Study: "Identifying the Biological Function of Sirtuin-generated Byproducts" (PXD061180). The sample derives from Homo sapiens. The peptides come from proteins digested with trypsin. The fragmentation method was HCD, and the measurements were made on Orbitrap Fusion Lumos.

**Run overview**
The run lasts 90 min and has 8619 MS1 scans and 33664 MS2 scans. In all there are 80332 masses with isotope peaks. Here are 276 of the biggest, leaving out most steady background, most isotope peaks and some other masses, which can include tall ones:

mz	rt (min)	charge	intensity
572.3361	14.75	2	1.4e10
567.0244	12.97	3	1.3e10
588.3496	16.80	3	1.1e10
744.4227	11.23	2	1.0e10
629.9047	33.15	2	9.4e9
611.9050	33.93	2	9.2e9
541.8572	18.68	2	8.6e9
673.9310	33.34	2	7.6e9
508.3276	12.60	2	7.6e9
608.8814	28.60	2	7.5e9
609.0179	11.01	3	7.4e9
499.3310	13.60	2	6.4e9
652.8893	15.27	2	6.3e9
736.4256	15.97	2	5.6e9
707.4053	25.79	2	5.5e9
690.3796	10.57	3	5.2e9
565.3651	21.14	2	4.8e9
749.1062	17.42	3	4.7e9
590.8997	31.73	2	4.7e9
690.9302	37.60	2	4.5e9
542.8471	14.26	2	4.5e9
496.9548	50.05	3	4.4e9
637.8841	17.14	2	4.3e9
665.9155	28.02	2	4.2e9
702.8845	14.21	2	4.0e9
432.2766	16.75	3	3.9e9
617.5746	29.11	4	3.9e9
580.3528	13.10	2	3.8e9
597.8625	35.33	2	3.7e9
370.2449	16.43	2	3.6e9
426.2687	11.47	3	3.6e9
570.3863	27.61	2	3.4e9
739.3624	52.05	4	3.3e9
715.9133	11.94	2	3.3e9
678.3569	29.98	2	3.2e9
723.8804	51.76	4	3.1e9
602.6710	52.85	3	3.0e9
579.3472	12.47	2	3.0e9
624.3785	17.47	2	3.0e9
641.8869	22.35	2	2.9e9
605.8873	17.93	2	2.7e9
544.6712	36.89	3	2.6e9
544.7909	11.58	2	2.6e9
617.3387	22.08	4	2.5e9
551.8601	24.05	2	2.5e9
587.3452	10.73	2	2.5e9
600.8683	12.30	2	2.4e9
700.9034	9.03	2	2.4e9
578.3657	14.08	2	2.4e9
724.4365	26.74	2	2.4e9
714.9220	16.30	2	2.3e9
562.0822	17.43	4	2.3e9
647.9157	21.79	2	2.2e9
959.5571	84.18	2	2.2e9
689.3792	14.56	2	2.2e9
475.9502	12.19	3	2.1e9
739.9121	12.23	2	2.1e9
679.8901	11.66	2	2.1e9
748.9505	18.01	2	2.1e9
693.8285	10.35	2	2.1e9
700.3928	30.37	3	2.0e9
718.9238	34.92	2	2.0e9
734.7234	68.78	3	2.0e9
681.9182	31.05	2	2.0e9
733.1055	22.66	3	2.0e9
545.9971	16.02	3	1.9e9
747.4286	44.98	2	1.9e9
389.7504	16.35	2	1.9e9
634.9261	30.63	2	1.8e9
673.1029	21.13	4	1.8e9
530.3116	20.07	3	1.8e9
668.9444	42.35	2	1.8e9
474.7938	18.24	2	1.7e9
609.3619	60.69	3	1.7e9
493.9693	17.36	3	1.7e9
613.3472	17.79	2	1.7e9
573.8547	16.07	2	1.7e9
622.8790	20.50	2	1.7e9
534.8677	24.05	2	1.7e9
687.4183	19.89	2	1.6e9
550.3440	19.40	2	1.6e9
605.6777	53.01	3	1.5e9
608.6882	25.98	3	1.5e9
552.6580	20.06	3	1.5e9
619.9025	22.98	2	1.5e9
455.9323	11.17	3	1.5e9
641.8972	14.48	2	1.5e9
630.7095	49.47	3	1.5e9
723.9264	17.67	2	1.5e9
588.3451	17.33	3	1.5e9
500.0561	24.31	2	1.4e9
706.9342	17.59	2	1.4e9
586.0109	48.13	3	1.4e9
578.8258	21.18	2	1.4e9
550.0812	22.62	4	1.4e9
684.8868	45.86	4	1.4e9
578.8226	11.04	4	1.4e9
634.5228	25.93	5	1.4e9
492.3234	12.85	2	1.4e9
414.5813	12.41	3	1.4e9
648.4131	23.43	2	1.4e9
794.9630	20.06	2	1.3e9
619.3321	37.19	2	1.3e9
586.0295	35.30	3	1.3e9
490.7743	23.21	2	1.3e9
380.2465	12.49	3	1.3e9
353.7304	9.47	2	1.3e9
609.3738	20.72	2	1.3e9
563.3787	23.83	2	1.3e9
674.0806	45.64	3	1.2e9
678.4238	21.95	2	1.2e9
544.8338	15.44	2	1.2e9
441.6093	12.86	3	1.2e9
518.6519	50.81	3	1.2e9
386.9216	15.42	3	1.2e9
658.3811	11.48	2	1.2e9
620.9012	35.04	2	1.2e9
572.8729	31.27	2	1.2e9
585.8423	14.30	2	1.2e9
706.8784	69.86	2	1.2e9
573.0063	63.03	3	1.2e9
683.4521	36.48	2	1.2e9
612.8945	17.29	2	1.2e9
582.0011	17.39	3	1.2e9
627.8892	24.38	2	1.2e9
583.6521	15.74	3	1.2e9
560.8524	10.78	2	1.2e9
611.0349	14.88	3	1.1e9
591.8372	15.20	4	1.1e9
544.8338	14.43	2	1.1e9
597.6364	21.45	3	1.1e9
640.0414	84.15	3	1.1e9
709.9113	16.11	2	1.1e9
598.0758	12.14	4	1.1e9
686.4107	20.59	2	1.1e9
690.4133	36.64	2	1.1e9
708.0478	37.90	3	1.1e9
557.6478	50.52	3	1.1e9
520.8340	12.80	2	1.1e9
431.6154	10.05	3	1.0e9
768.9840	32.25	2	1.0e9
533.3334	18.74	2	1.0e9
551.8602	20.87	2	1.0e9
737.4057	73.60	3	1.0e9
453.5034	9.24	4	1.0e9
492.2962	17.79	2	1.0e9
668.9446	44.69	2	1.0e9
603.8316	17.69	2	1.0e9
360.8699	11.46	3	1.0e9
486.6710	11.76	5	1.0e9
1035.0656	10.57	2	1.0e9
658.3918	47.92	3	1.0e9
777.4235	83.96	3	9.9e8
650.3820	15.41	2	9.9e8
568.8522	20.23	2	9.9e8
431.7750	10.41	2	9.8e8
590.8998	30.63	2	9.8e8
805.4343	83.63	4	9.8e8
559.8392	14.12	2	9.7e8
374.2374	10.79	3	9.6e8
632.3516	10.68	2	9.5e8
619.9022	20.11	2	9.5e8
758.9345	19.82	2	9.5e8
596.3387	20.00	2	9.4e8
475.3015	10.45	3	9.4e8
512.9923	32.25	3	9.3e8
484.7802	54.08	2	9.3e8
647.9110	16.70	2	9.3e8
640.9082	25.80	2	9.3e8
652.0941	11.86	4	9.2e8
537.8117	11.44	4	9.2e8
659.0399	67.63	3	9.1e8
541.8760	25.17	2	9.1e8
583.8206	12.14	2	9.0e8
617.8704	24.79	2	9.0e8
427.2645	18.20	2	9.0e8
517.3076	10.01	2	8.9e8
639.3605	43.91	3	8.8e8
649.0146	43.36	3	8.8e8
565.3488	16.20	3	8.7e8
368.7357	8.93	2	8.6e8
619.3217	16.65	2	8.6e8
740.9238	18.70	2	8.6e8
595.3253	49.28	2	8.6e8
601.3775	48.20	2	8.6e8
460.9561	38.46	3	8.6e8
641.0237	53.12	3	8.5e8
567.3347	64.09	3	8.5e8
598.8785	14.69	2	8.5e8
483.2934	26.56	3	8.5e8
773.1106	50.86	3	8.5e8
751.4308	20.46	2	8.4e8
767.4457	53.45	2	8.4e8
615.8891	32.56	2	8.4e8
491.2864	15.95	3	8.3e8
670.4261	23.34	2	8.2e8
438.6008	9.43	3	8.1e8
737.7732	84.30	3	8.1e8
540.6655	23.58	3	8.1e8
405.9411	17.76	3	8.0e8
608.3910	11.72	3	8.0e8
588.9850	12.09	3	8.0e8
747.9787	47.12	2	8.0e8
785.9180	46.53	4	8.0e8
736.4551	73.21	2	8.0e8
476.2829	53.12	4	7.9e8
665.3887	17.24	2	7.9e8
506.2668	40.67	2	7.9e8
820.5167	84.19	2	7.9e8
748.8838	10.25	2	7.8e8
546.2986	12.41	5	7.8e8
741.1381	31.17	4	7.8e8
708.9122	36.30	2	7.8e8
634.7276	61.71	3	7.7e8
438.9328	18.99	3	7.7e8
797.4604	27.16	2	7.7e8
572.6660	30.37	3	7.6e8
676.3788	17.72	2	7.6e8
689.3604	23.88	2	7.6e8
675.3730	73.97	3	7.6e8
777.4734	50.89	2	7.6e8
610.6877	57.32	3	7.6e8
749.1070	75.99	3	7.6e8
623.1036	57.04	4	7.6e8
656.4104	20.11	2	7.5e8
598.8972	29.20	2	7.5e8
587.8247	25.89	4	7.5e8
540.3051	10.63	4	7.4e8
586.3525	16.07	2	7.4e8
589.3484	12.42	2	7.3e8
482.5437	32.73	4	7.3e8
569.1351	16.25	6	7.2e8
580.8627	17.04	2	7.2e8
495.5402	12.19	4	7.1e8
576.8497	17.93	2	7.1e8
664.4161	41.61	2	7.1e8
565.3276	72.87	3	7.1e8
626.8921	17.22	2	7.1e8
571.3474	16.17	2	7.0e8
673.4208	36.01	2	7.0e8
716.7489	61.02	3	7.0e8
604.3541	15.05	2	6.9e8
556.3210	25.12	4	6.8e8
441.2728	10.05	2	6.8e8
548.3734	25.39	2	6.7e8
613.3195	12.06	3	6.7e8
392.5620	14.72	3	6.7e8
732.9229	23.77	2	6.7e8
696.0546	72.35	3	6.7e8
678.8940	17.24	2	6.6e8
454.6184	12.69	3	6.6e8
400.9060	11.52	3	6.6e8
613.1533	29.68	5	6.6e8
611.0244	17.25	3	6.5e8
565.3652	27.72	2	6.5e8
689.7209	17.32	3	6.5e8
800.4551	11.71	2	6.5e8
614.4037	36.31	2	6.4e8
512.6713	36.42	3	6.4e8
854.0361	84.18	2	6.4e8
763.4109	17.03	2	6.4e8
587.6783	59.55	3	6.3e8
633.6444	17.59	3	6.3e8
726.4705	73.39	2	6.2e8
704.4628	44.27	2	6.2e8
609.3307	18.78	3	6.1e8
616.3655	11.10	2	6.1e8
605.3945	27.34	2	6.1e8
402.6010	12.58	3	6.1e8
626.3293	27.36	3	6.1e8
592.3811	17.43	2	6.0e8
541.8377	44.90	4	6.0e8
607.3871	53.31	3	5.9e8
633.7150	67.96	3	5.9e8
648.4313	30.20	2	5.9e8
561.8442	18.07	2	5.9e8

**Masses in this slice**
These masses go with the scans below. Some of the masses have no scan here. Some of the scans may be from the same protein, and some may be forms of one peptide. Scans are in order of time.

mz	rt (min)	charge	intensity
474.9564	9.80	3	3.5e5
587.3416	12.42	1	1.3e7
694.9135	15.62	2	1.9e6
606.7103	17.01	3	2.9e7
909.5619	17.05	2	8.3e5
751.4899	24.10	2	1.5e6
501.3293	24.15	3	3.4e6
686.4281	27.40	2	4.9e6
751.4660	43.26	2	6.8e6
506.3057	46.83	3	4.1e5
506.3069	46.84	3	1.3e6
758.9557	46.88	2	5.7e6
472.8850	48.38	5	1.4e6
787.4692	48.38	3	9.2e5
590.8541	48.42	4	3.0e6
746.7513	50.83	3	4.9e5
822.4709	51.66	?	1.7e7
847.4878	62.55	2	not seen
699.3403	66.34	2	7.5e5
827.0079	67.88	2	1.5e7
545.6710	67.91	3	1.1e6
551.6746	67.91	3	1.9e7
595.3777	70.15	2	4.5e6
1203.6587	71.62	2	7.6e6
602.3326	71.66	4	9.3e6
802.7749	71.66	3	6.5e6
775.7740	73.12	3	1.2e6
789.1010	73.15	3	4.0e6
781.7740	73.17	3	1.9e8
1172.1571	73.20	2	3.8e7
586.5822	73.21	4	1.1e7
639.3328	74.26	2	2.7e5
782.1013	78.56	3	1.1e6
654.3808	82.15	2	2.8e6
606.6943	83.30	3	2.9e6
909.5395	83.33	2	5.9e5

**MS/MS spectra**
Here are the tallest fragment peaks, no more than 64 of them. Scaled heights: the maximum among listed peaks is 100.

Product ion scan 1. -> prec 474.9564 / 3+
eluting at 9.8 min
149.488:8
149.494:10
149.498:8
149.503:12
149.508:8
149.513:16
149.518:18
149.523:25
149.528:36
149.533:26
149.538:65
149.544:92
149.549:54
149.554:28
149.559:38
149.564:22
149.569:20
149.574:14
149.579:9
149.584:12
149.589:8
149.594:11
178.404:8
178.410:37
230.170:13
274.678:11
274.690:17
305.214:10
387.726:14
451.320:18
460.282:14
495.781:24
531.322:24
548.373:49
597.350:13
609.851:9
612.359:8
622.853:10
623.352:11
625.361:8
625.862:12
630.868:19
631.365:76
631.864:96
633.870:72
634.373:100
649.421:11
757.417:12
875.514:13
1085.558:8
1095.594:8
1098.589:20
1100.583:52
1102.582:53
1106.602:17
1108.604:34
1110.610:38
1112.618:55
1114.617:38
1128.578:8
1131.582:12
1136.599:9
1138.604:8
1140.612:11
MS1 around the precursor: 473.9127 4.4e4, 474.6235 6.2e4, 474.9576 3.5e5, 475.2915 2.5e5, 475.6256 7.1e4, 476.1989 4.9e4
Candidate sequences:
#1 [TMTpro]-SRPETPK[TMTpro] - 90%
Source protein: Nipped-B-like protein (NIPBL, Q6KC79)
Assignments: 274.678 -> b2^2; 274.690 -> y2^2; 305.214 -> intact tag; 387.726 -> b4^2; 451.320 -> y1; 531.322 -> b2-NH3; 548.373 -> y2; 649.421 -> y3; 757.417 -> b4-NH3; 875.514 -> y5

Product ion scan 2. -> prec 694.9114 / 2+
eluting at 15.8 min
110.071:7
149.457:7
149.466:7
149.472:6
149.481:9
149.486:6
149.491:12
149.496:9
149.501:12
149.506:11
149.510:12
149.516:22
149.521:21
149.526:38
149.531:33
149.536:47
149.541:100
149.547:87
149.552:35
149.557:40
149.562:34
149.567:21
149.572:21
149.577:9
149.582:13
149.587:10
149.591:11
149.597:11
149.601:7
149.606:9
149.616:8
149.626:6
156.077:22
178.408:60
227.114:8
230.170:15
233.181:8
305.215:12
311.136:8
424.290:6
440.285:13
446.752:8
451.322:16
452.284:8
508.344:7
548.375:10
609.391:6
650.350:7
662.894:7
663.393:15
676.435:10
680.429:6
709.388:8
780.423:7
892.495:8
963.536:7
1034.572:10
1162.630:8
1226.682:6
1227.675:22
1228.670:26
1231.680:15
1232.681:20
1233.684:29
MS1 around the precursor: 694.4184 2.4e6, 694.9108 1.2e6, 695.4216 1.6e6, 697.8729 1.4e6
Candidate sequences:
#1 [TMTpro]-FQEATGK[TMTpro] - 70%
Source protein: Cytosolic non-specific dipeptidase (CNDP2, Q96KP4), if the peptide is right
Assignments: 305.215 -> intact tag; 424.290 -> a1; 451.322 -> y1; 452.284 -> b1; 508.344 -> y2; 609.391 -> y3; 680.429 -> y4; 709.388 -> b3; 780.423 -> b4

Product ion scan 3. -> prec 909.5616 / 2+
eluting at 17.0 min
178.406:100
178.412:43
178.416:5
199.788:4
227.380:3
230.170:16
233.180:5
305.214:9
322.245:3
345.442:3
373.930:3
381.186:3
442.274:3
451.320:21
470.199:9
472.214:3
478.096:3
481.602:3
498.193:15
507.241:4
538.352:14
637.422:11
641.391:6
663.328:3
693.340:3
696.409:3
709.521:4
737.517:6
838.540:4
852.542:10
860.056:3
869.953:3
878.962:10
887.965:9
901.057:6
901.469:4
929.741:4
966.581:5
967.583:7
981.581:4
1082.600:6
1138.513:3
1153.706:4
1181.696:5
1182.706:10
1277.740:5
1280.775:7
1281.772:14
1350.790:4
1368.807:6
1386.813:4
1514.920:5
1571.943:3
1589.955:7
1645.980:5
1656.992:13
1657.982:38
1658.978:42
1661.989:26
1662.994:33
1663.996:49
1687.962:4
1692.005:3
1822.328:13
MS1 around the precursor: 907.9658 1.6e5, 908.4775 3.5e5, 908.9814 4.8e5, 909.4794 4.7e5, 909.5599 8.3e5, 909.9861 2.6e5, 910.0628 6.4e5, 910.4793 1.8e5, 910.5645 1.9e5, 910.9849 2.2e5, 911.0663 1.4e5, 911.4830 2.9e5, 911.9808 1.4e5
Candidate sequences:
#1 [TMTpro]-K[TMTpro]DESLVSK[TMTpro] - 90%
Source protein: Nucleoporin NUP35 (NUP35, Q8NFH5)
Assignments: 305.214 -> intact tag; 451.320 -> y1; 538.352 -> y2; 637.422 -> y3; 709.521 -> a1; 737.517 -> b1; 852.542 -> b2; 901.057 -> p-NH3^2; 966.581 -> y6; 981.581 -> b3; 1153.706 -> a5; 1181.696 -> b5; 1280.775 -> b6; 1350.790 -> b7-NH3

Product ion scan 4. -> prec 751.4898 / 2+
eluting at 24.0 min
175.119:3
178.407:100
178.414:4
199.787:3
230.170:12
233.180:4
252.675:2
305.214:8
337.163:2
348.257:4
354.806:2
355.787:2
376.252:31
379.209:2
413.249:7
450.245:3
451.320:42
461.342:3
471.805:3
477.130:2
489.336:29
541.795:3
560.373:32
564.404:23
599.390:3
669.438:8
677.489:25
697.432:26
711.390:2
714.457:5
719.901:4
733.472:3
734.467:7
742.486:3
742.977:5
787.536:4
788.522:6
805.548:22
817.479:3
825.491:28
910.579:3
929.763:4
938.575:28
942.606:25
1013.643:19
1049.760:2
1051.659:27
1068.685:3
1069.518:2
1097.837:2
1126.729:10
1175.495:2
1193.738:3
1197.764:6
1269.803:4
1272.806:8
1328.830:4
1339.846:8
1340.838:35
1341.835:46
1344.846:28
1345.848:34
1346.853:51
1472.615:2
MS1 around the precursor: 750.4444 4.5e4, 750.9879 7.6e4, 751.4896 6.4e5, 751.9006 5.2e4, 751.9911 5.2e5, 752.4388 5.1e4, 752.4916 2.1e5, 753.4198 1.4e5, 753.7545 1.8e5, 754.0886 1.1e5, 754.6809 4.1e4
Candidate sequences:
#1 [TMTpro]-AIAHQLIK[TMTpro] - 99%
Source protein: NAD-capped RNA hydrolase NUDT12 (NUDT12, Q9BQG2)
Assignments: 305.214 -> intact tag; 337.163 -> AHQ internal; 348.257 -> a1; 376.252 -> b1; 379.209 -> HQL internal; 413.249 -> b5^2; 450.245 -> IAHQ internal; 451.320 -> y1; 461.342 -> a2; 471.805 -> y5^2; 489.336 -> b2; 560.373 -> b3; 564.404 -> y2; 669.438 -> a4; 677.489 -> y3; 697.432 -> b4; 742.486 -> p-H2O^2; 742.977 -> p-NH3^2; 787.536 -> y4-H2O; 788.522 -> y4-NH3; 805.548 -> y4; 825.491 -> b5; 910.579 -> a6; 938.575 -> b6; 942.606 -> y5; 1013.643 -> y6; 1051.659 -> b7; 1126.729 -> y7

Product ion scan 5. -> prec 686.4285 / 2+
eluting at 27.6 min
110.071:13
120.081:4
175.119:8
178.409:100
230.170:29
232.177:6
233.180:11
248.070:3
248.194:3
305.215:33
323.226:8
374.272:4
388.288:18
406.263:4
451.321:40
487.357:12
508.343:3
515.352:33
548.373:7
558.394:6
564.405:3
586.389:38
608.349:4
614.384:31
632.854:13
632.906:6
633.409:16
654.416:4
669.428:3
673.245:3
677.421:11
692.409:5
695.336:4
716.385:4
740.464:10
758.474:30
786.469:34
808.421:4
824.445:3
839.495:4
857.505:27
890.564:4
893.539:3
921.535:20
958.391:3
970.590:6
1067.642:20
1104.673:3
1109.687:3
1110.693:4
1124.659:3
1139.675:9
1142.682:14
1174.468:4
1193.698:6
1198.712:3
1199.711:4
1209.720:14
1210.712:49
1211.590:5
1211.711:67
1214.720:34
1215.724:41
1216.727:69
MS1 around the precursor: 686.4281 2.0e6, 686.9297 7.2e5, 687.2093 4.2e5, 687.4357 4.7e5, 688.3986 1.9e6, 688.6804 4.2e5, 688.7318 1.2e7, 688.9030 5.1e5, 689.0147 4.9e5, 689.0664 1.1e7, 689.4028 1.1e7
Candidate sequences:
#1 [TMTpro]-PLATAYK[TMTpro] - 98%
Source protein: Nucleoporin NUP35 (NUP35, Q8NFH5)
Assignments: 305.215 -> intact tag; 374.272 -> a1; 451.321 -> y1; 487.357 -> a2; 515.352 -> b2; 558.394 -> a3; 586.389 -> b3; 614.384 -> y2; 669.428 -> b4-H2O; 677.421 -> p-H2O^2; 740.464 -> b5-H2O; 758.474 -> b5; 786.469 -> y4; 839.495 -> y5-H2O; 857.505 -> y5; 893.539 -> a6; 921.535 -> b6; 970.590 -> y6

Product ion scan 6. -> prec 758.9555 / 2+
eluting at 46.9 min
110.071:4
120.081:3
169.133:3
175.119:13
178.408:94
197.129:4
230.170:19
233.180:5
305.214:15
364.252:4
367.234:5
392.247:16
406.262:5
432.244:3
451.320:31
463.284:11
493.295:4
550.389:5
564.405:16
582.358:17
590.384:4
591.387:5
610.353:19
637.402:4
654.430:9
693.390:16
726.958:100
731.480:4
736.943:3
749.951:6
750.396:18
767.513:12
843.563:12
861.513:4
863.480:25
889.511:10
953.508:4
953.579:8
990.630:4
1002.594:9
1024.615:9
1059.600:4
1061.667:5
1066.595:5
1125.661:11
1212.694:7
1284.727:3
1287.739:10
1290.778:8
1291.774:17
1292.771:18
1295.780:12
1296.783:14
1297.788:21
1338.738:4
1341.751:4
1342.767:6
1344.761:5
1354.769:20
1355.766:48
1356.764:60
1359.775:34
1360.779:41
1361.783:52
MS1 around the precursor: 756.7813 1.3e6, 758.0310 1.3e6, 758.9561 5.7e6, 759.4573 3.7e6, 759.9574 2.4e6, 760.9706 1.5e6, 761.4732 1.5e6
Candidate sequences:
#1 [TMTpro]-STAGEIPVVAIR - 99%
Source protein: Protein disulfide-isomerase A3 (PDIA3, P30101)
Assignments: 175.119 -> y1; 305.214 -> intact tag; 364.252 -> a1; 392.247 -> b1; 493.295 -> b2; 637.402 -> y6-NH3; 654.430 -> y6; 749.951 -> p-H2O^2; 750.396 -> b5; 767.513 -> y7; 863.480 -> b6; 953.579 -> y9; 1024.615 -> y10; 1059.600 -> b8; 1125.661 -> y11

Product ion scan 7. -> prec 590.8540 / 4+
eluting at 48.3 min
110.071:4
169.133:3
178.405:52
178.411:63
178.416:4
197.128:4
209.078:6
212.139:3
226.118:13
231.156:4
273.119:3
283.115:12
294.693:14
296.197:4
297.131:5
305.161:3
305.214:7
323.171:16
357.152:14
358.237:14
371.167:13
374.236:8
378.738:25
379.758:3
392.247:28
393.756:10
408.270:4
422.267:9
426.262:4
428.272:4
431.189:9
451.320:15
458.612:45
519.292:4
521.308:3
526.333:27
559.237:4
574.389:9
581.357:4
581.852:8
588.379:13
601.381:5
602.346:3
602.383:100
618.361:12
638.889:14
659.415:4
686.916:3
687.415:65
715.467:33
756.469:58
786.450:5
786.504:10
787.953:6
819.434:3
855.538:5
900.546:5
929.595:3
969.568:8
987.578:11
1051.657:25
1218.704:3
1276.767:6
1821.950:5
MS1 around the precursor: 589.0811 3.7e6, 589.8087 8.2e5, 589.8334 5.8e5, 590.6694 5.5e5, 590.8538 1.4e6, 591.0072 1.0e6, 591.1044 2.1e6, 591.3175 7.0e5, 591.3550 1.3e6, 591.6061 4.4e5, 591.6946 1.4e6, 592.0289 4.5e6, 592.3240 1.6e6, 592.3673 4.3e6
Candidate sequences:
#1 [TMTpro]-SPLLAGGSPPQPVVPAHK[TMTpro] - 99%
Source protein: Nucleoporin NUP35 (NUP35, Q8NFH5)
Assignments: 110.071 -> H immonium; 169.133 -> PV-CO internal; 197.128 -> PV internal; 226.118 -> PQ internal; 273.119 -> AGGS internal; 294.693 -> y2^2; 296.197 -> PVV internal; 305.214 -> intact tag; 323.171 -> PPQ internal; 378.738 -> y4^2; 392.247 -> b1; 426.262 -> y9^3; 428.272 -> y5^2; 451.320 -> y1; 458.612 -> y10^3; 519.292 -> PPQPV internal; 521.308 -> PQPVV internal; 526.333 -> y7^2; 574.389 -> a3; 581.852 -> y8-NH3^2; 588.379 -> y2; 602.383 -> b3; 618.361 -> PPQPVV internal; 638.889 -> y9^2; 659.415 -> y3; 687.415 -> y10^2; 715.467 -> b4; 756.469 -> y4; 786.504 -> b5; 787.953 -> y13^2; 855.538 -> y5; 900.546 -> b7; 969.568 -> b8-H2O; 987.578 -> b8; 1051.657 -> y7; 1276.767 -> y9

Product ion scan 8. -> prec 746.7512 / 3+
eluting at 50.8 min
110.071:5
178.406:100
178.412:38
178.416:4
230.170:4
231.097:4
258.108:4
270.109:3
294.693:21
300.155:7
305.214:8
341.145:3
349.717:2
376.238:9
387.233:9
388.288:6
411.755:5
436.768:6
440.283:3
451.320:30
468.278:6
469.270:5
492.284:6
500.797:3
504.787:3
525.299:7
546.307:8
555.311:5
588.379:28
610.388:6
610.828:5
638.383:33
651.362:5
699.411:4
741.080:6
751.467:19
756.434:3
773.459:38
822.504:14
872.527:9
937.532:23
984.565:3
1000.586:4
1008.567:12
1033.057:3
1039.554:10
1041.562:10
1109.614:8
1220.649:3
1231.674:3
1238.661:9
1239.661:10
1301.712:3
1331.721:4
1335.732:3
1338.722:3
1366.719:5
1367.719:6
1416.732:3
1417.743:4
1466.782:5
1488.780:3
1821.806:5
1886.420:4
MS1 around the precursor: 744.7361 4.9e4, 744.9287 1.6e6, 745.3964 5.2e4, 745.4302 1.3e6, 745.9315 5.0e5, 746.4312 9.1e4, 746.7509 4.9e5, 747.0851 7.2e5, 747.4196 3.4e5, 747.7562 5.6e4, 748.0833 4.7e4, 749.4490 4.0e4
Candidate sequences:
#1 [TMTpro]-YGILADATEQVGQHK[TMTpro] - 99%
Source protein: Apoptosis inhibitor 5 (API5, Q9BZZ5)
Assignments: 110.071 -> H immonium; 231.097 -> TE internal; 258.108 -> EQ internal; 294.693 -> y2^2; 300.155 -> LAD internal; 305.214 -> intact tag; 387.233 -> y4^2; 436.768 -> y5^2; 440.283 -> a1; 451.320 -> y1; 468.278 -> b1; 492.284 -> y6-NH3^2; 500.797 -> y6^2; 525.299 -> b2; 588.379 -> y2; 610.388 -> a3; 638.383 -> b3; 651.362 -> y9^2; 699.411 -> y3-NH3; 741.080 -> p-NH3^3; 751.467 -> b4; 756.434 -> y4-NH3; 773.459 -> y4; 822.504 -> b5; 872.527 -> y5; 937.532 -> b6; 1000.586 -> y6; 1008.567 -> b7; 1109.614 -> b8; 1220.649 -> b9-H2O; 1238.661 -> b9; 1239.661 -> b9 isotope; 1301.712 -> y9; 1338.722 -> a10; 1366.719 -> b10; 1367.719 -> b10 isotope; 1416.732 -> y10; 1417.743 -> y10 isotope

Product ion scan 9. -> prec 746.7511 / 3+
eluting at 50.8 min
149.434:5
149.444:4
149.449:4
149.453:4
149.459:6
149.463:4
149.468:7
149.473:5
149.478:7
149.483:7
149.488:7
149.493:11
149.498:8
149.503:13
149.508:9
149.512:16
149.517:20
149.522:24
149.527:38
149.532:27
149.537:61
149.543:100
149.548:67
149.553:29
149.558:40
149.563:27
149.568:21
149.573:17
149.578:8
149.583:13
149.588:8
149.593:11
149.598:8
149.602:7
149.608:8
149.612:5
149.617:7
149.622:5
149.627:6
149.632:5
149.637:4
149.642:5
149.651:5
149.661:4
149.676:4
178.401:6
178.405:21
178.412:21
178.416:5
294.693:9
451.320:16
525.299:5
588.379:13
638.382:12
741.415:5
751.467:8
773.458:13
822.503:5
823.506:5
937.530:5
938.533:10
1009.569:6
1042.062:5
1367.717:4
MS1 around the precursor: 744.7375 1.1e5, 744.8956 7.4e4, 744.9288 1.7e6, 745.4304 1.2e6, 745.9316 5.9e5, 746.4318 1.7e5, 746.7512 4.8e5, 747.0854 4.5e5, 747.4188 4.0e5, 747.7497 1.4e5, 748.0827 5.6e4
Same precursor as scan 8 and at about the same time. Recurring here: that scan's b3, b4, b5, b6, y1, y2, y2^2 and y4.
Candidate sequences:
#1 [TMTpro]-YGILADATEQVGQHK[TMTpro] - 90%
Source protein: Apoptosis inhibitor 5 (API5, Q9BZZ5)
Assignments: 294.693 -> y2^2; 451.320 -> y1; 525.299 -> b2; 588.379 -> y2; 638.382 -> b3; 751.467 -> b4; 773.458 -> y4; 822.503 -> b5; 937.530 -> b6

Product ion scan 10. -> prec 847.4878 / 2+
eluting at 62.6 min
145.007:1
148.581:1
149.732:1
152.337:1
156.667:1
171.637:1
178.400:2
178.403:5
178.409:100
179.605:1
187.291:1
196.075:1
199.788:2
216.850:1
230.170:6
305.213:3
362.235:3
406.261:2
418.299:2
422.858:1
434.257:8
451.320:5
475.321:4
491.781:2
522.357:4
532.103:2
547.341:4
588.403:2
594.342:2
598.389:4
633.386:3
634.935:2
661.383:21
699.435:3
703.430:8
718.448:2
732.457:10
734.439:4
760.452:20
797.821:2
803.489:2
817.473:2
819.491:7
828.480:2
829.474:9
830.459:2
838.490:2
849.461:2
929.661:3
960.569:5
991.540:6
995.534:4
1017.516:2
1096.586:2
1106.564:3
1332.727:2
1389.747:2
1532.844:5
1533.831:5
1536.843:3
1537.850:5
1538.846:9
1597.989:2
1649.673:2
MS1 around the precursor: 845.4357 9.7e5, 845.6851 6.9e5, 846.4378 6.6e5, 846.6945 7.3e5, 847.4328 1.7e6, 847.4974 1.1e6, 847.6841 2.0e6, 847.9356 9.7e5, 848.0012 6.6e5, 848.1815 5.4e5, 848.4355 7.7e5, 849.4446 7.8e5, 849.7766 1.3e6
Candidate sequences:
#1 [TMTpro]-GLIDYETFK[TMTpro] - 90%
Source protein: Desmoplakin (DSP, P15924)
Assignments: 305.213 -> intact tag; 362.235 -> b1; 451.320 -> y1; 475.321 -> b2; 588.403 -> b3; 598.389 -> y2; 699.435 -> y3; 703.430 -> b4; 828.480 -> y4; 838.490 -> p-H2O^2; 991.540 -> y5; 995.534 -> b6; 1096.586 -> b7; 1106.564 -> y6; 1332.727 -> y8

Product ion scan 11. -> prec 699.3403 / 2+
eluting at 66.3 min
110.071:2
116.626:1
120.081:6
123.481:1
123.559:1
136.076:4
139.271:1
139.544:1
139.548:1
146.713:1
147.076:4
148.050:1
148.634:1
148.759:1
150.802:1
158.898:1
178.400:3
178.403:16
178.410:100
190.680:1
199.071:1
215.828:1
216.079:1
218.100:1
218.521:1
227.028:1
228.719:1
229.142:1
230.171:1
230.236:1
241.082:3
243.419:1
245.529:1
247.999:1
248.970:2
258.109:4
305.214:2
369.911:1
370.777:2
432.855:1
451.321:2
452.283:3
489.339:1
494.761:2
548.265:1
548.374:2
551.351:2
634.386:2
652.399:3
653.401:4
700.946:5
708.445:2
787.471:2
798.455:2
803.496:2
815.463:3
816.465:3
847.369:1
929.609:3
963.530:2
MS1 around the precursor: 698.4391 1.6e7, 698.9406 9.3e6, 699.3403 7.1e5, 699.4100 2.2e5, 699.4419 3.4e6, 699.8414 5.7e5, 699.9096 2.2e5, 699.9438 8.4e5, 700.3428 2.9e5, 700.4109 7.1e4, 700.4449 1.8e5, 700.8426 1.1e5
Candidate sequences:
#1 [TMTpro]-FVTYFC[Carbamidomethyl]EQ - 50%
Source protein: Apoptosis inhibitor 5 (API5, Q9BZZ5), if the peptide is right
Assignments: 120.081 -> F immonium; 136.076 -> Y immonium; 147.076 -> y1; 258.109 -> y2-H2O; 305.214 -> intact tag; 452.283 -> b1; 551.351 -> b2; 634.386 -> b3-H2O; 652.399 -> b3; 787.471 -> a4; 815.463 -> b4

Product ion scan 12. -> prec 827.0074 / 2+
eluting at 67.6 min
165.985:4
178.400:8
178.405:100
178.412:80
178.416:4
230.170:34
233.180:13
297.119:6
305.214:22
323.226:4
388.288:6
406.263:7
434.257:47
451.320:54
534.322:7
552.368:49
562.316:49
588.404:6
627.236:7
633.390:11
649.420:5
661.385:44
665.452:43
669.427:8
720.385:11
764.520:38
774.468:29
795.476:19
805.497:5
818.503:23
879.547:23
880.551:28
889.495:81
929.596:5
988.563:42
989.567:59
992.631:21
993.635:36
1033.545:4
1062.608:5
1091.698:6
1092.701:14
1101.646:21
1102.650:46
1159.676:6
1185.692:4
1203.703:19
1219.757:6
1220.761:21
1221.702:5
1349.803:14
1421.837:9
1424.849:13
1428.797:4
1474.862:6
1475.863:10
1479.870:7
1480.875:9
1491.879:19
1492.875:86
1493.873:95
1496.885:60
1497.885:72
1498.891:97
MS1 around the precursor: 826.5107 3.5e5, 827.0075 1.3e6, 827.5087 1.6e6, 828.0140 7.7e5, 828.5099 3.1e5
Candidate sequences:
#1 [TMTpro]-EQVLDVLTK[TMTpro] - 99%
Source protein: NAD-capped RNA hydrolase NUDT12 (NUDT12, Q9BQG2)
Assignments: 305.214 -> intact tag; 406.263 -> a1; 434.257 -> b1; 451.320 -> y1; 534.322 -> a2; 552.368 -> y2; 562.316 -> b2; 633.390 -> a3; 661.385 -> b3; 665.452 -> y3; 764.520 -> y4; 774.468 -> b4; 879.547 -> y5; 889.495 -> b5; 988.563 -> b6; 992.631 -> y6; 1091.698 -> y7; 1101.646 -> b7; 1219.757 -> y8

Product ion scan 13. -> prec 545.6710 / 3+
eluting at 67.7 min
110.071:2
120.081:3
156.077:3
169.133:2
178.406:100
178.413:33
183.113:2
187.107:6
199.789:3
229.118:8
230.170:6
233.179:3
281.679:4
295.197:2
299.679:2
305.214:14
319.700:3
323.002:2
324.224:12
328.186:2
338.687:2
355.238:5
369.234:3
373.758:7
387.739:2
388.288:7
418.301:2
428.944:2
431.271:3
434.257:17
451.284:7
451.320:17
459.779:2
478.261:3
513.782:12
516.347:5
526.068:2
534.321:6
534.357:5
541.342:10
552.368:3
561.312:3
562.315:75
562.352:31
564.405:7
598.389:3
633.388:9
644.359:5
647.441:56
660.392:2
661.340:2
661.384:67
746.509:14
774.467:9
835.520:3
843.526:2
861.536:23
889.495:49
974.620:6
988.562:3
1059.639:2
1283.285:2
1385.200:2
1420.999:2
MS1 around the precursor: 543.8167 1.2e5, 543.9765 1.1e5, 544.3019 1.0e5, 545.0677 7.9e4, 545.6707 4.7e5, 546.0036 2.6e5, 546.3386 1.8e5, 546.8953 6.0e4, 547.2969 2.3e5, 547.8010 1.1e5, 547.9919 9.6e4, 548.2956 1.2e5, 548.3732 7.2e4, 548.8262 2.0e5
Relative to scan 12, the neutral mass is about 18.01 Da lighter. The peaks in common include scan 12's b1, b2, b3, b4, b5, b6 and y1. Moved by the same mass: that scan's y2 to 534.357, y3 to 647.441, y4 to 746.509, y5 to 861.536, y6 to 974.620.
Candidate sequences:
#1 [TMTpro]-EQVLDVLT[Dehydrated]K[TMTpro] - 90%
Source protein: NAD-capped RNA hydrolase NUDT12 (NUDT12, Q9BQG2)
Assignments: 229.118 -> LD internal; 305.214 -> intact tag; 324.224 -> y3^2; 328.186 -> VLD internal; 373.758 -> y4^2; 431.271 -> y5^2; 434.257 -> b1; 451.320 -> y1; 516.347 -> y2-H2O; 534.321 -> a2; 534.357 -> y2; 562.315 -> b2; 633.388 -> a3; 644.359 -> b3-NH3; 647.441 -> y3; 661.384 -> b3; 746.509 -> y4; 774.467 -> b4; 843.526 -> y5-H2O; 861.536 -> y5; 889.495 -> b5; 974.620 -> y6; 988.562 -> b6

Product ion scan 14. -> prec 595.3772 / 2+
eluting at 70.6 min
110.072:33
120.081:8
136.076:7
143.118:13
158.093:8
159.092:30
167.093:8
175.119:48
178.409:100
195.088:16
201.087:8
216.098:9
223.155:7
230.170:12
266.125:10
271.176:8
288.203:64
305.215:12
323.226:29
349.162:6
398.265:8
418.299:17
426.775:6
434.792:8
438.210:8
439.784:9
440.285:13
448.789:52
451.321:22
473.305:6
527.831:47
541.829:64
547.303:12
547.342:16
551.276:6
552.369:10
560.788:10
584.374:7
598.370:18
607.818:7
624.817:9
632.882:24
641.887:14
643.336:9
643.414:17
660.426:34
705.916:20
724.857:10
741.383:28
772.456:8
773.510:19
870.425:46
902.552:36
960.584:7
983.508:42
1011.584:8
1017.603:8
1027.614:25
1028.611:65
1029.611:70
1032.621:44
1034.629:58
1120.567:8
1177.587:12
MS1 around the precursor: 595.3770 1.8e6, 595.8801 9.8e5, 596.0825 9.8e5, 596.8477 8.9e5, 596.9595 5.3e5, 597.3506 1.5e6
Candidate sequences:
#1 [TMTpro]-LELIELR - 90%
#2 [TMTpro]-LELELLR - 10%
Source protein: WD40 repeat-containing protein SMU1 (SMU1, Q2TAY7)
Assignments, taking the likeliest candidate: 158.093 -> y1-NH3; 175.119 -> y1; 271.176 -> y2-NH3; 288.203 -> y2; 305.215 -> intact tag; 418.299 -> b1; 547.342 -> b2; 643.414 -> y5; 660.426 -> b3; 772.456 -> y6; 773.510 -> b4; 902.552 -> b5

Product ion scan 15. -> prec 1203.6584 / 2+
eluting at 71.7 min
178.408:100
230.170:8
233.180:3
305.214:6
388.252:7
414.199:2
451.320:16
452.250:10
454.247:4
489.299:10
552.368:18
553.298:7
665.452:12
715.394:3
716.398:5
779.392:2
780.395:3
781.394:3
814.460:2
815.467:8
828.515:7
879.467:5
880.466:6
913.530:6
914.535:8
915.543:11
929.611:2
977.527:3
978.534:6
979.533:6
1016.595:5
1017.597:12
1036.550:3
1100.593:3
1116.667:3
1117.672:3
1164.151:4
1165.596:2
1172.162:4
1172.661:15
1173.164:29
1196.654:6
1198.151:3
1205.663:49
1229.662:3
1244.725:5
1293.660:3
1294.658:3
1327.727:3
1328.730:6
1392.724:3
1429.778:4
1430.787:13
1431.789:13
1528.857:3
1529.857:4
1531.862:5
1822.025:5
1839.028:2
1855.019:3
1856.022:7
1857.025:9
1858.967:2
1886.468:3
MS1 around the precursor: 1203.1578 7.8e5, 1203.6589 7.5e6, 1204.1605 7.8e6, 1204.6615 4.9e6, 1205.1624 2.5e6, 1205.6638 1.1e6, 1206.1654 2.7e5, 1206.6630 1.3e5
Candidate sequences:
#1 [TMTpro]-M[Oxidation]TPEVVGEQVTSYLTK[TMTpro] - 99%
Source protein: Cytosolic non-specific dipeptidase (CNDP2, Q96KP4)
Assignments: 305.214 -> intact tag; 451.320 -> y1; 452.250 -> b1; 489.299 -> b2-CH4SO; 552.368 -> y2; 553.298 -> b2; 665.452 -> y3; 715.394 -> y10^2; 779.392 -> b4; 814.460 -> y12^2; 828.515 -> y4; 913.530 -> b6-CH4SO; 915.543 -> y5; 977.527 -> b6; 1016.595 -> y6; 1429.778 -> y10; 1528.857 -> y11; 1529.857 -> y11 isotope

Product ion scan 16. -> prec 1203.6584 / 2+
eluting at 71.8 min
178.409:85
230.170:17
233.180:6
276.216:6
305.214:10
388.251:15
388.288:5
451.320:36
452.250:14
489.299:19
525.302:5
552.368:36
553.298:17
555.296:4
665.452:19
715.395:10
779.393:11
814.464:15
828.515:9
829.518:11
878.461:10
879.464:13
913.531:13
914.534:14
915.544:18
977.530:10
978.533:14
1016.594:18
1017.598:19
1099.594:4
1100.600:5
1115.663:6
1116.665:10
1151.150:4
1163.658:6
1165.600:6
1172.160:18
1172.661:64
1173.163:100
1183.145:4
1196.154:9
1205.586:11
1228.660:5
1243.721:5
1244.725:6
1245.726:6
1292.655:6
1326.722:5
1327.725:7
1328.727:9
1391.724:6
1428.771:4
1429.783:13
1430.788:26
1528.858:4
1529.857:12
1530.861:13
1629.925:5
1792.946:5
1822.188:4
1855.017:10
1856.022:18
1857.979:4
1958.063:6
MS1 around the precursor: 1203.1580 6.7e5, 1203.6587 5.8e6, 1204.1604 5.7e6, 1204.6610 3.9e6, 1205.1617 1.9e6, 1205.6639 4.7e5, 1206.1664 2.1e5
The same precursor as scan 15 and at about the same time. Shared peaks include that scan's y3, y4, y5, y6, y10, y10^2, y11 and y12^2.
Candidate sequences:
#1 [TMTpro]-M[Oxidation]TPEVVGEQVTSYLTK[TMTpro] - 99%
Source protein: Cytosolic non-specific dipeptidase (CNDP2, Q96KP4)
Assignments: 305.214 -> intact tag; 451.320 -> y1; 452.250 -> b1; 489.299 -> b2-CH4SO; 525.302 -> a2; 552.368 -> y2; 553.298 -> b2; 665.452 -> y3; 715.395 -> y10^2; 779.393 -> b4; 814.464 -> y12^2; 828.515 -> y4; 878.461 -> b5; 913.531 -> b6-CH4SO; 914.534 -> b6-CH4SO isotope; 915.544 -> y5; 977.530 -> b6; 1016.594 -> y6; 1017.598 -> y6 isotope; 1099.594 -> b8-CH4SO; 1100.600 -> b8-CH4SO isotope; 1115.663 -> y7; 1243.721 -> y8; 1244.725 -> y8 isotope; 1245.726 -> y8 2nd isotope; 1326.722 -> b10-CH4SO; 1327.725 -> b10-CH4SO isotope; 1328.727 -> b10-CH4SO 2nd isotope; 1429.783 -> y10; 1528.858 -> y11

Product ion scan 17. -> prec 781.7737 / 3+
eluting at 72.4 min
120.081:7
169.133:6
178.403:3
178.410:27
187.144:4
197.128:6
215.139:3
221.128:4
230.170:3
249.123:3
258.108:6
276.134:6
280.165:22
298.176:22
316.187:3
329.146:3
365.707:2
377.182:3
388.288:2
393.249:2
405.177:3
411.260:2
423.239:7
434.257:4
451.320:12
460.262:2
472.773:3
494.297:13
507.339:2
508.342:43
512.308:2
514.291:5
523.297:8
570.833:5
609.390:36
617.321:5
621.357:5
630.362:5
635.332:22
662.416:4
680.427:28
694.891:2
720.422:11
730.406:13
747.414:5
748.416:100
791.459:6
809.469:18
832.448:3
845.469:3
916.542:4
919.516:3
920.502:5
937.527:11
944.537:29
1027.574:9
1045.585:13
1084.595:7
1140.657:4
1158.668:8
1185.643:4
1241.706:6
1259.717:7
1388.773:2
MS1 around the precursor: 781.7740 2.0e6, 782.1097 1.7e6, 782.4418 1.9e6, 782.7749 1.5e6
Candidate sequences:
#1 [TMTpro]-EGGSIPVTLTFQEATGK[TMTpro] - 99%
Source protein: Cytosolic non-specific dipeptidase (CNDP2, Q96KP4)
Assignments: 120.081 -> F immonium; 169.133 -> PV-CO internal; 187.144 -> TL-CO internal; 197.128 -> PV internal; 215.139 -> TL internal; 221.128 -> TF-CO internal; 249.123 -> TF internal; 258.108 -> QE internal; 276.134 -> FQ internal; 280.165 -> SIP-H2O internal; 298.176 -> SIP internal; 316.187 -> TLT internal; 329.146 -> QEA internal; 377.182 -> TFQ internal; 405.177 -> FQE internal; 411.260 -> IPVT internal; 434.257 -> b1; 451.320 -> y1; 460.262 -> y6-H2O^2; 508.342 -> y2; 512.308 -> PVTLT internal; 609.390 -> y3; 617.321 -> b4-H2O; 635.332 -> b4; 662.416 -> y4-H2O; 680.427 -> y4; 720.422 -> a5; 730.406 -> b5-H2O; 748.416 -> b5; 791.459 -> y5-H2O; 809.469 -> y5; 845.469 -> b6; 916.542 -> a7; 919.516 -> y6-H2O; 920.502 -> y6-NH3; 937.527 -> y6; 944.537 -> b7; 1027.574 -> b8-H2O; 1045.585 -> b8; 1084.595 -> y7; 1140.657 -> b9-H2O; 1158.668 -> b9; 1185.643 -> y8; 1241.706 -> b10-H2O; 1259.717 -> b10; 1388.773 -> b11-H2O

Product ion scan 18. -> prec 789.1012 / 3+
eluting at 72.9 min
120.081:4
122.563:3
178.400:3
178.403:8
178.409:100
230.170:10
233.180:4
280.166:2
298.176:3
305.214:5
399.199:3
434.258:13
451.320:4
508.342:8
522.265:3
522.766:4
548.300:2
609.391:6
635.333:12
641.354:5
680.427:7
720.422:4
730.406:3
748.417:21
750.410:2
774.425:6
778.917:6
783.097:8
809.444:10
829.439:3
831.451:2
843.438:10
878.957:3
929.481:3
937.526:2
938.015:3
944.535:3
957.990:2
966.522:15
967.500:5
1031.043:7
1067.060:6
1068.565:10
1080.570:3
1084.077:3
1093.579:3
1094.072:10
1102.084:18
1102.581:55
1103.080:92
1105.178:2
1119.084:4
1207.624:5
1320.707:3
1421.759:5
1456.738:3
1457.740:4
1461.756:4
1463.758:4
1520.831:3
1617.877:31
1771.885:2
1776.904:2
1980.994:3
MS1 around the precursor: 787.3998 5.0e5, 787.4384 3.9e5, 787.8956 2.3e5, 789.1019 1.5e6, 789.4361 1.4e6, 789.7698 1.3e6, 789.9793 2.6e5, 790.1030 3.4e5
Relative to scan 17, the neutral mass is about 21.98 Da heavier. Recurring here: scan 17's b1, b4, b5, b7, y1, y2, y3 and y4. Moved by the same mass: scan 17's y5 to 831.451, y8 to 1207.624.
Candidate sequences:
#1 [TMTpro]-EGGSIPVTLTFQEATGK[TMTpro], carrying a sodium ion in place of a proton (+21.982 Da) at an undetermined site - 90%
Source protein: Cytosolic non-specific dipeptidase (CNDP2, Q96KP4)
Assignments: 120.081 -> F immonium; 280.166 -> SIP-H2O internal; 298.176 -> SIP internal; 305.214 -> intact tag; 434.258 -> b1; 451.320 -> y1; 508.342 -> y2; 548.300 -> b3; 609.391 -> y3; 635.333 -> b4; 680.427 -> y4; 720.422 -> a5; 730.406 -> b5-H2O; 748.417 -> b5; 783.097 -> p-H2O^3; 809.444 -> y12^2; 831.451 -> y5; 938.015 -> y15^2; 944.535 -> b7; 966.522 -> y16^2; 1207.624 -> y8; 1320.707 -> y9; 1421.759 -> y10; 1520.831 -> y11; 1617.877 -> y12

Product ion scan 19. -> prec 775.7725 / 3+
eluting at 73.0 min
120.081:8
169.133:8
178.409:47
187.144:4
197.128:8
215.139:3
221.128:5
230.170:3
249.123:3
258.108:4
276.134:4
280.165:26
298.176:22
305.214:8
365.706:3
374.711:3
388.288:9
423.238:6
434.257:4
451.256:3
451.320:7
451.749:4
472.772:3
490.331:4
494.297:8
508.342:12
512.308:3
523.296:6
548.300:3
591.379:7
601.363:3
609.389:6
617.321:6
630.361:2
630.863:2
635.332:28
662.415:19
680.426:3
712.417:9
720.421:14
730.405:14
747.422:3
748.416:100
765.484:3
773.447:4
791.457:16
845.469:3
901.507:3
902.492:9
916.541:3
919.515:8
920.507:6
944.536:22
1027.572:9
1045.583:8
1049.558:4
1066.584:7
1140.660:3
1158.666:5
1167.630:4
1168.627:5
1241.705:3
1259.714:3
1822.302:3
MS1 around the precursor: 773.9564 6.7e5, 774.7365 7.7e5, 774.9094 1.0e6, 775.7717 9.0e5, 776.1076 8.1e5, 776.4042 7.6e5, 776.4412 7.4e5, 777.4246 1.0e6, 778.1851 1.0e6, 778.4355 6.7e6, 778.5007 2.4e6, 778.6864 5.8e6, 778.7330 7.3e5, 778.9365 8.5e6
Candidate sequences: unassigned

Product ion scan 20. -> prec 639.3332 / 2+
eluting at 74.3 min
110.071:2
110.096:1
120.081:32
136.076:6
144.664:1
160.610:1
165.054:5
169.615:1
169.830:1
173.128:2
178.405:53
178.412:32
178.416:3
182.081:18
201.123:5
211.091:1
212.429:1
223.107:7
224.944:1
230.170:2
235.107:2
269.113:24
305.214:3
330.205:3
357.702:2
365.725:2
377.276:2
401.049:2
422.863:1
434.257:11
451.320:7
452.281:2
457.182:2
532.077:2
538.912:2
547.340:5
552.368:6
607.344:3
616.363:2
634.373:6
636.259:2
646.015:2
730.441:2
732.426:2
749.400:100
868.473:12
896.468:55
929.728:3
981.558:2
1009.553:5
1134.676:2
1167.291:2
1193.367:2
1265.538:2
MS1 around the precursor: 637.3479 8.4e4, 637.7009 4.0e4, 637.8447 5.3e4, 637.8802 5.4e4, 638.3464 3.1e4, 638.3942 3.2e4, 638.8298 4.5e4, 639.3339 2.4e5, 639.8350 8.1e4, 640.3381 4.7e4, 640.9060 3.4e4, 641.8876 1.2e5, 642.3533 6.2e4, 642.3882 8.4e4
Candidate sequences:
#1 [TMTpro]-ELSDFISY - 99%
Source protein: Protein disulfide-isomerase A3 (PDIA3, P30101)
Assignments: 120.081 -> F immonium; 136.076 -> Y immonium; 173.128 -> LS-CO internal; 182.081 -> y1; 201.123 -> LS internal; 269.113 -> y2; 305.214 -> intact tag; 434.257 -> b1; 547.340 -> b2; 616.363 -> b3-H2O; 634.373 -> b3; 749.400 -> b4; 868.473 -> a5; 896.468 -> b5; 981.558 -> a6; 1009.553 -> b6

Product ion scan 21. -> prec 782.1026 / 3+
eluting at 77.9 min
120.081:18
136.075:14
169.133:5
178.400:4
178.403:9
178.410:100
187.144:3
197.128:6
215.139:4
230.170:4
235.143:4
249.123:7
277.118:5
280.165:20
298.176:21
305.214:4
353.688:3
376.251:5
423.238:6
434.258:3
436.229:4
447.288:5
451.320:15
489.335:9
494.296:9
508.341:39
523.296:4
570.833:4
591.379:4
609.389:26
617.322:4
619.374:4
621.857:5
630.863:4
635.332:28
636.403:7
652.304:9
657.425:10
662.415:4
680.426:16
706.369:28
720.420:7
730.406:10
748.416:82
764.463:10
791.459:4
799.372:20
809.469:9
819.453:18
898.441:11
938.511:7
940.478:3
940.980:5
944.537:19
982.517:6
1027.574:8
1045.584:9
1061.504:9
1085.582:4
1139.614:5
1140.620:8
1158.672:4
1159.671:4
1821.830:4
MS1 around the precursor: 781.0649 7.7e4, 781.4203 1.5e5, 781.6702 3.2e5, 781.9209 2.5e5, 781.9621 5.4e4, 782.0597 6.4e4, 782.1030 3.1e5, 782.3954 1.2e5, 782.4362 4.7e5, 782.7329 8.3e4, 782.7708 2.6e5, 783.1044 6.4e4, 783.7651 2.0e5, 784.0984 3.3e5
Relative to scan 17, this peptide measures about 0.99 Da heavier. Shared peaks include scan 17's b7, b8, b9, y1, y2, y3, y4 and y5. Moved by the same mass: scan 17's y6 to 938.511, y7 to 1085.582.
Candidate sequences:
#1 [TMTpro]-EGGSIPVTLTFQ[Deamidated]EATGK[TMTpro] - 99%
Source protein: Cytosolic non-specific dipeptidase (CNDP2, Q96KP4)
Assignments: 120.081 -> F immonium; 169.133 -> PV-CO internal; 187.144 -> TL-CO internal; 197.128 -> PV internal; 215.139 -> TL internal; 249.123 -> TF internal; 277.118 -> FQ[Deamidated] internal; 280.165 -> SIP-H2O internal; 298.176 -> SIP internal; 305.214 -> intact tag; 434.258 -> b1; 451.320 -> y1; 508.341 -> y2; 591.379 -> y3-H2O; 609.389 -> y3; 617.322 -> b4-H2O; 635.332 -> b4; 662.415 -> y4-H2O; 680.426 -> y4; 720.420 -> a5; 730.406 -> b5-H2O; 748.416 -> b5; 791.459 -> y5-H2O; 809.469 -> y5; 938.511 -> y6; 944.537 -> b7; 1027.574 -> b8-H2O; 1045.584 -> b8; 1085.582 -> y7; 1158.672 -> b9; 1159.671 -> b9 isotope

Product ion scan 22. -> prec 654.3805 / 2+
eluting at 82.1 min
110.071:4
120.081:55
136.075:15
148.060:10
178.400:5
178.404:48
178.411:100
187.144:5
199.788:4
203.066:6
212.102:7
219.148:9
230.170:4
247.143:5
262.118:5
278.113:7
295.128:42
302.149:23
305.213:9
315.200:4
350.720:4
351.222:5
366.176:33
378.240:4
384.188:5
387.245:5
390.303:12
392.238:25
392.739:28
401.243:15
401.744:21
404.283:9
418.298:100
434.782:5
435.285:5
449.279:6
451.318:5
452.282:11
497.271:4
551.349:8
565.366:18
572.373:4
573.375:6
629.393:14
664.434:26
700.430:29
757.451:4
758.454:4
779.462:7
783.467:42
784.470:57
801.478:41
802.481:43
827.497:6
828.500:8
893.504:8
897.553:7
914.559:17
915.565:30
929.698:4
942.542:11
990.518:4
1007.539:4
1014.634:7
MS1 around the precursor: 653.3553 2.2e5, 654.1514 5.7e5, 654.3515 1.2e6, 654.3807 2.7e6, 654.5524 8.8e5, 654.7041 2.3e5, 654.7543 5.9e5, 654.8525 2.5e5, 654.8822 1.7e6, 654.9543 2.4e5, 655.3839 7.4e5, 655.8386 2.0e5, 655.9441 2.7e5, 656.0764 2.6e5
Candidate sequences:
#1 [TMTpro]-IPGGATLVFE - 99%
Source protein: Peptidyl-prolyl cis-trans isomerase FKBP2 (FKBP2, P26885)
Assignments: 120.081 -> F immonium; 148.060 -> y1; 212.102 -> PGG internal; 295.128 -> y2; 305.213 -> intact tag; 384.188 -> PGGAT internal; 390.303 -> a1; 418.298 -> b1; 497.271 -> PGGATL internal; 572.373 -> b3; 629.393 -> b4; 700.430 -> b5; 783.467 -> b6-H2O; 801.478 -> b6; 802.481 -> b6 isotope; 914.559 -> b7

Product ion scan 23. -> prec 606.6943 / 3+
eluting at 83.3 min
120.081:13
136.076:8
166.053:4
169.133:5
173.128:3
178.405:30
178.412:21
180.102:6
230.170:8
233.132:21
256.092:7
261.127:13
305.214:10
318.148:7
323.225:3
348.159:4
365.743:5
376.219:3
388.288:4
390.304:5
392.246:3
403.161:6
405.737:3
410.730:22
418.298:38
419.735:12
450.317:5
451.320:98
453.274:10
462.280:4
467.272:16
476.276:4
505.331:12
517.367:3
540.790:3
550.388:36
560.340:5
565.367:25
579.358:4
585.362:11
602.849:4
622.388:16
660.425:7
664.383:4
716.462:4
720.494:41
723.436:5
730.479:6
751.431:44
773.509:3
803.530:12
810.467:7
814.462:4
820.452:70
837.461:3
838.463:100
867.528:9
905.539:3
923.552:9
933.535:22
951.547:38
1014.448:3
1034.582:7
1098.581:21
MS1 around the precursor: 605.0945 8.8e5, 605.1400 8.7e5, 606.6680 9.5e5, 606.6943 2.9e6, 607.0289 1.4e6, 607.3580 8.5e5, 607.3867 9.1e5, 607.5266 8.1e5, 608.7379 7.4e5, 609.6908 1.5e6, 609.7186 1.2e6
Candidate sequences:
#1 [TMTpro]-IFGESIM[Oxidation]IGVK[TMTpro] - 99%
Source protein: Nucleoporin NUP35 (NUP35, Q8NFH5)
Assignments: 120.081 -> F immonium; 233.132 -> IM[Oxidation]-CO internal; 261.127 -> IM[Oxidation] internal; 305.214 -> intact tag; 318.148 -> M[Oxidation]IG internal; 348.159 -> SIM[Oxidation] internal; 390.304 -> a1; 418.298 -> b1; 451.320 -> y1; 550.388 -> y2; 565.367 -> b2; 585.362 -> p-CH4SO^3; 622.388 -> b3; 720.494 -> y4; 723.436 -> a4; 751.431 -> b4; 803.530 -> y5-CH4SO; 810.467 -> a5; 820.452 -> b5-H2O; 838.463 -> b5; 867.528 -> y5; 923.552 -> a6; 933.535 -> b6-H2O; 951.547 -> b6; 1034.582 -> b7-CH4SO; 1098.581 -> b7

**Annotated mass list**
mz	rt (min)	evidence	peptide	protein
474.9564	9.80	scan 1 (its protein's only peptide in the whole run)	[TMTpro]-SRPETPK[TMTpro]	NIPBL (rests on one peptide)
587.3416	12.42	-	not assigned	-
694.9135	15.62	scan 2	[TMTpro]-FQEATGK[TMTpro] (uncertain)	CNDP2, if the peptide is right
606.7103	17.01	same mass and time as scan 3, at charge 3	[TMTpro]-K[TMTpro]DESLVSK[TMTpro]	NUP35
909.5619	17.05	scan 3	[TMTpro]-K[TMTpro]DESLVSK[TMTpro]	NUP35
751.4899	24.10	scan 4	[TMTpro]-AIAHQLIK[TMTpro]	NUDT12
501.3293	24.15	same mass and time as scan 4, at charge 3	[TMTpro]-AIAHQLIK[TMTpro]	NUDT12
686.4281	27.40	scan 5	[TMTpro]-PLATAYK[TMTpro]	NUP35
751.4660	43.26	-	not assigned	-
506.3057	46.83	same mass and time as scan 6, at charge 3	[TMTpro]-STAGEIPVVAIR	PDIA3
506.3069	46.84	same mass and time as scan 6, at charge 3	[TMTpro]-STAGEIPVVAIR	PDIA3
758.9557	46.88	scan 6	[TMTpro]-STAGEIPVVAIR	PDIA3
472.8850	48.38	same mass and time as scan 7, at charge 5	[TMTpro]-SPLLAGGSPPQPVVPAHK[TMTpro]	NUP35
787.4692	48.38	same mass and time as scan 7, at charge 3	[TMTpro]-SPLLAGGSPPQPVVPAHK[TMTpro]	NUP35
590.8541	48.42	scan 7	[TMTpro]-SPLLAGGSPPQPVVPAHK[TMTpro]	NUP35
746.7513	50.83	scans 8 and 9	[TMTpro]-YGILADATEQVGQHK[TMTpro]	API5
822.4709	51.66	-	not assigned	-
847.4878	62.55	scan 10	[TMTpro]-GLIDYETFK[TMTpro]	DSP
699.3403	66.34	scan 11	[TMTpro]-FVTYFC[Carbamidomethyl]EQ (uncertain)	API5, if the peptide is right
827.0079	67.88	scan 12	[TMTpro]-EQVLDVLTK[TMTpro]	NUDT12
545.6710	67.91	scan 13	[TMTpro]-EQVLDVLT[Dehydrated]K[TMTpro]	NUDT12
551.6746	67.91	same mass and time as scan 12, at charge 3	[TMTpro]-EQVLDVLTK[TMTpro]	NUDT12
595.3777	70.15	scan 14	[TMTpro]-LELIELR	SMU1
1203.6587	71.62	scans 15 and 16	[TMTpro]-M[Oxidation]TPEVVGEQVTSYLTK[TMTpro]	CNDP2
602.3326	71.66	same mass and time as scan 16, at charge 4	[TMTpro]-M[Oxidation]TPEVVGEQVTSYLTK[TMTpro]	CNDP2
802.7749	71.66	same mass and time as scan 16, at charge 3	[TMTpro]-M[Oxidation]TPEVVGEQVTSYLTK[TMTpro]	CNDP2
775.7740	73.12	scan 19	not assigned	-
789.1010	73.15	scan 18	[TMTpro]-EGGSIPVTLTFQEATGK[TMTpro] and a sodium ion in place of a proton (+21.982 Da), position not fixed by the fragments	CNDP2
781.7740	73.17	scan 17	[TMTpro]-EGGSIPVTLTFQEATGK[TMTpro]	CNDP2
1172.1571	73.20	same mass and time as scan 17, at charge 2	[TMTpro]-EGGSIPVTLTFQEATGK[TMTpro]	CNDP2
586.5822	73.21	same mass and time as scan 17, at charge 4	[TMTpro]-EGGSIPVTLTFQEATGK[TMTpro]	CNDP2
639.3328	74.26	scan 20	[TMTpro]-ELSDFISY	PDIA3
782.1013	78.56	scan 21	[TMTpro]-EGGSIPVTLTFQ[Deamidated]EATGK[TMTpro]	CNDP2
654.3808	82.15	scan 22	[TMTpro]-IPGGATLVFE	FKBP2
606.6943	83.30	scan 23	[TMTpro]-IFGESIM[Oxidation]IGVK[TMTpro]	NUP35
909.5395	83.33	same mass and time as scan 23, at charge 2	[TMTpro]-IFGESIM[Oxidation]IGVK[TMTpro]	NUP35

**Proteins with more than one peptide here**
- Scans 3, 5, 7 and 23: 4 peptides of Nucleoporin NUP35 (NUP35, Q8NFH5). These scans cover residues 66-83, 231-241, 288-294 and 311-318 of its 326 residues.
- Scans 4, 12 and 13: 2 peptides of NAD-capped RNA hydrolase NUDT12 (NUDT12, Q9BQG2). These scans cover residues 425-433 and 446-453 of its 462 residues.
- Scans 6 and 20: 2 peptides of Protein disulfide-isomerase A3 (PDIA3, P30101). These scans cover residues 318-329 and 472-479 of its 505 residues.
- Scans 15, 16, 17, 18 and 21: 2 peptides of Cytosolic non-specific dipeptidase (CNDP2, Q96KP4). These scans cover residues 348-363 and 414-430 of its 475 residues. Scan 2 may belong here too.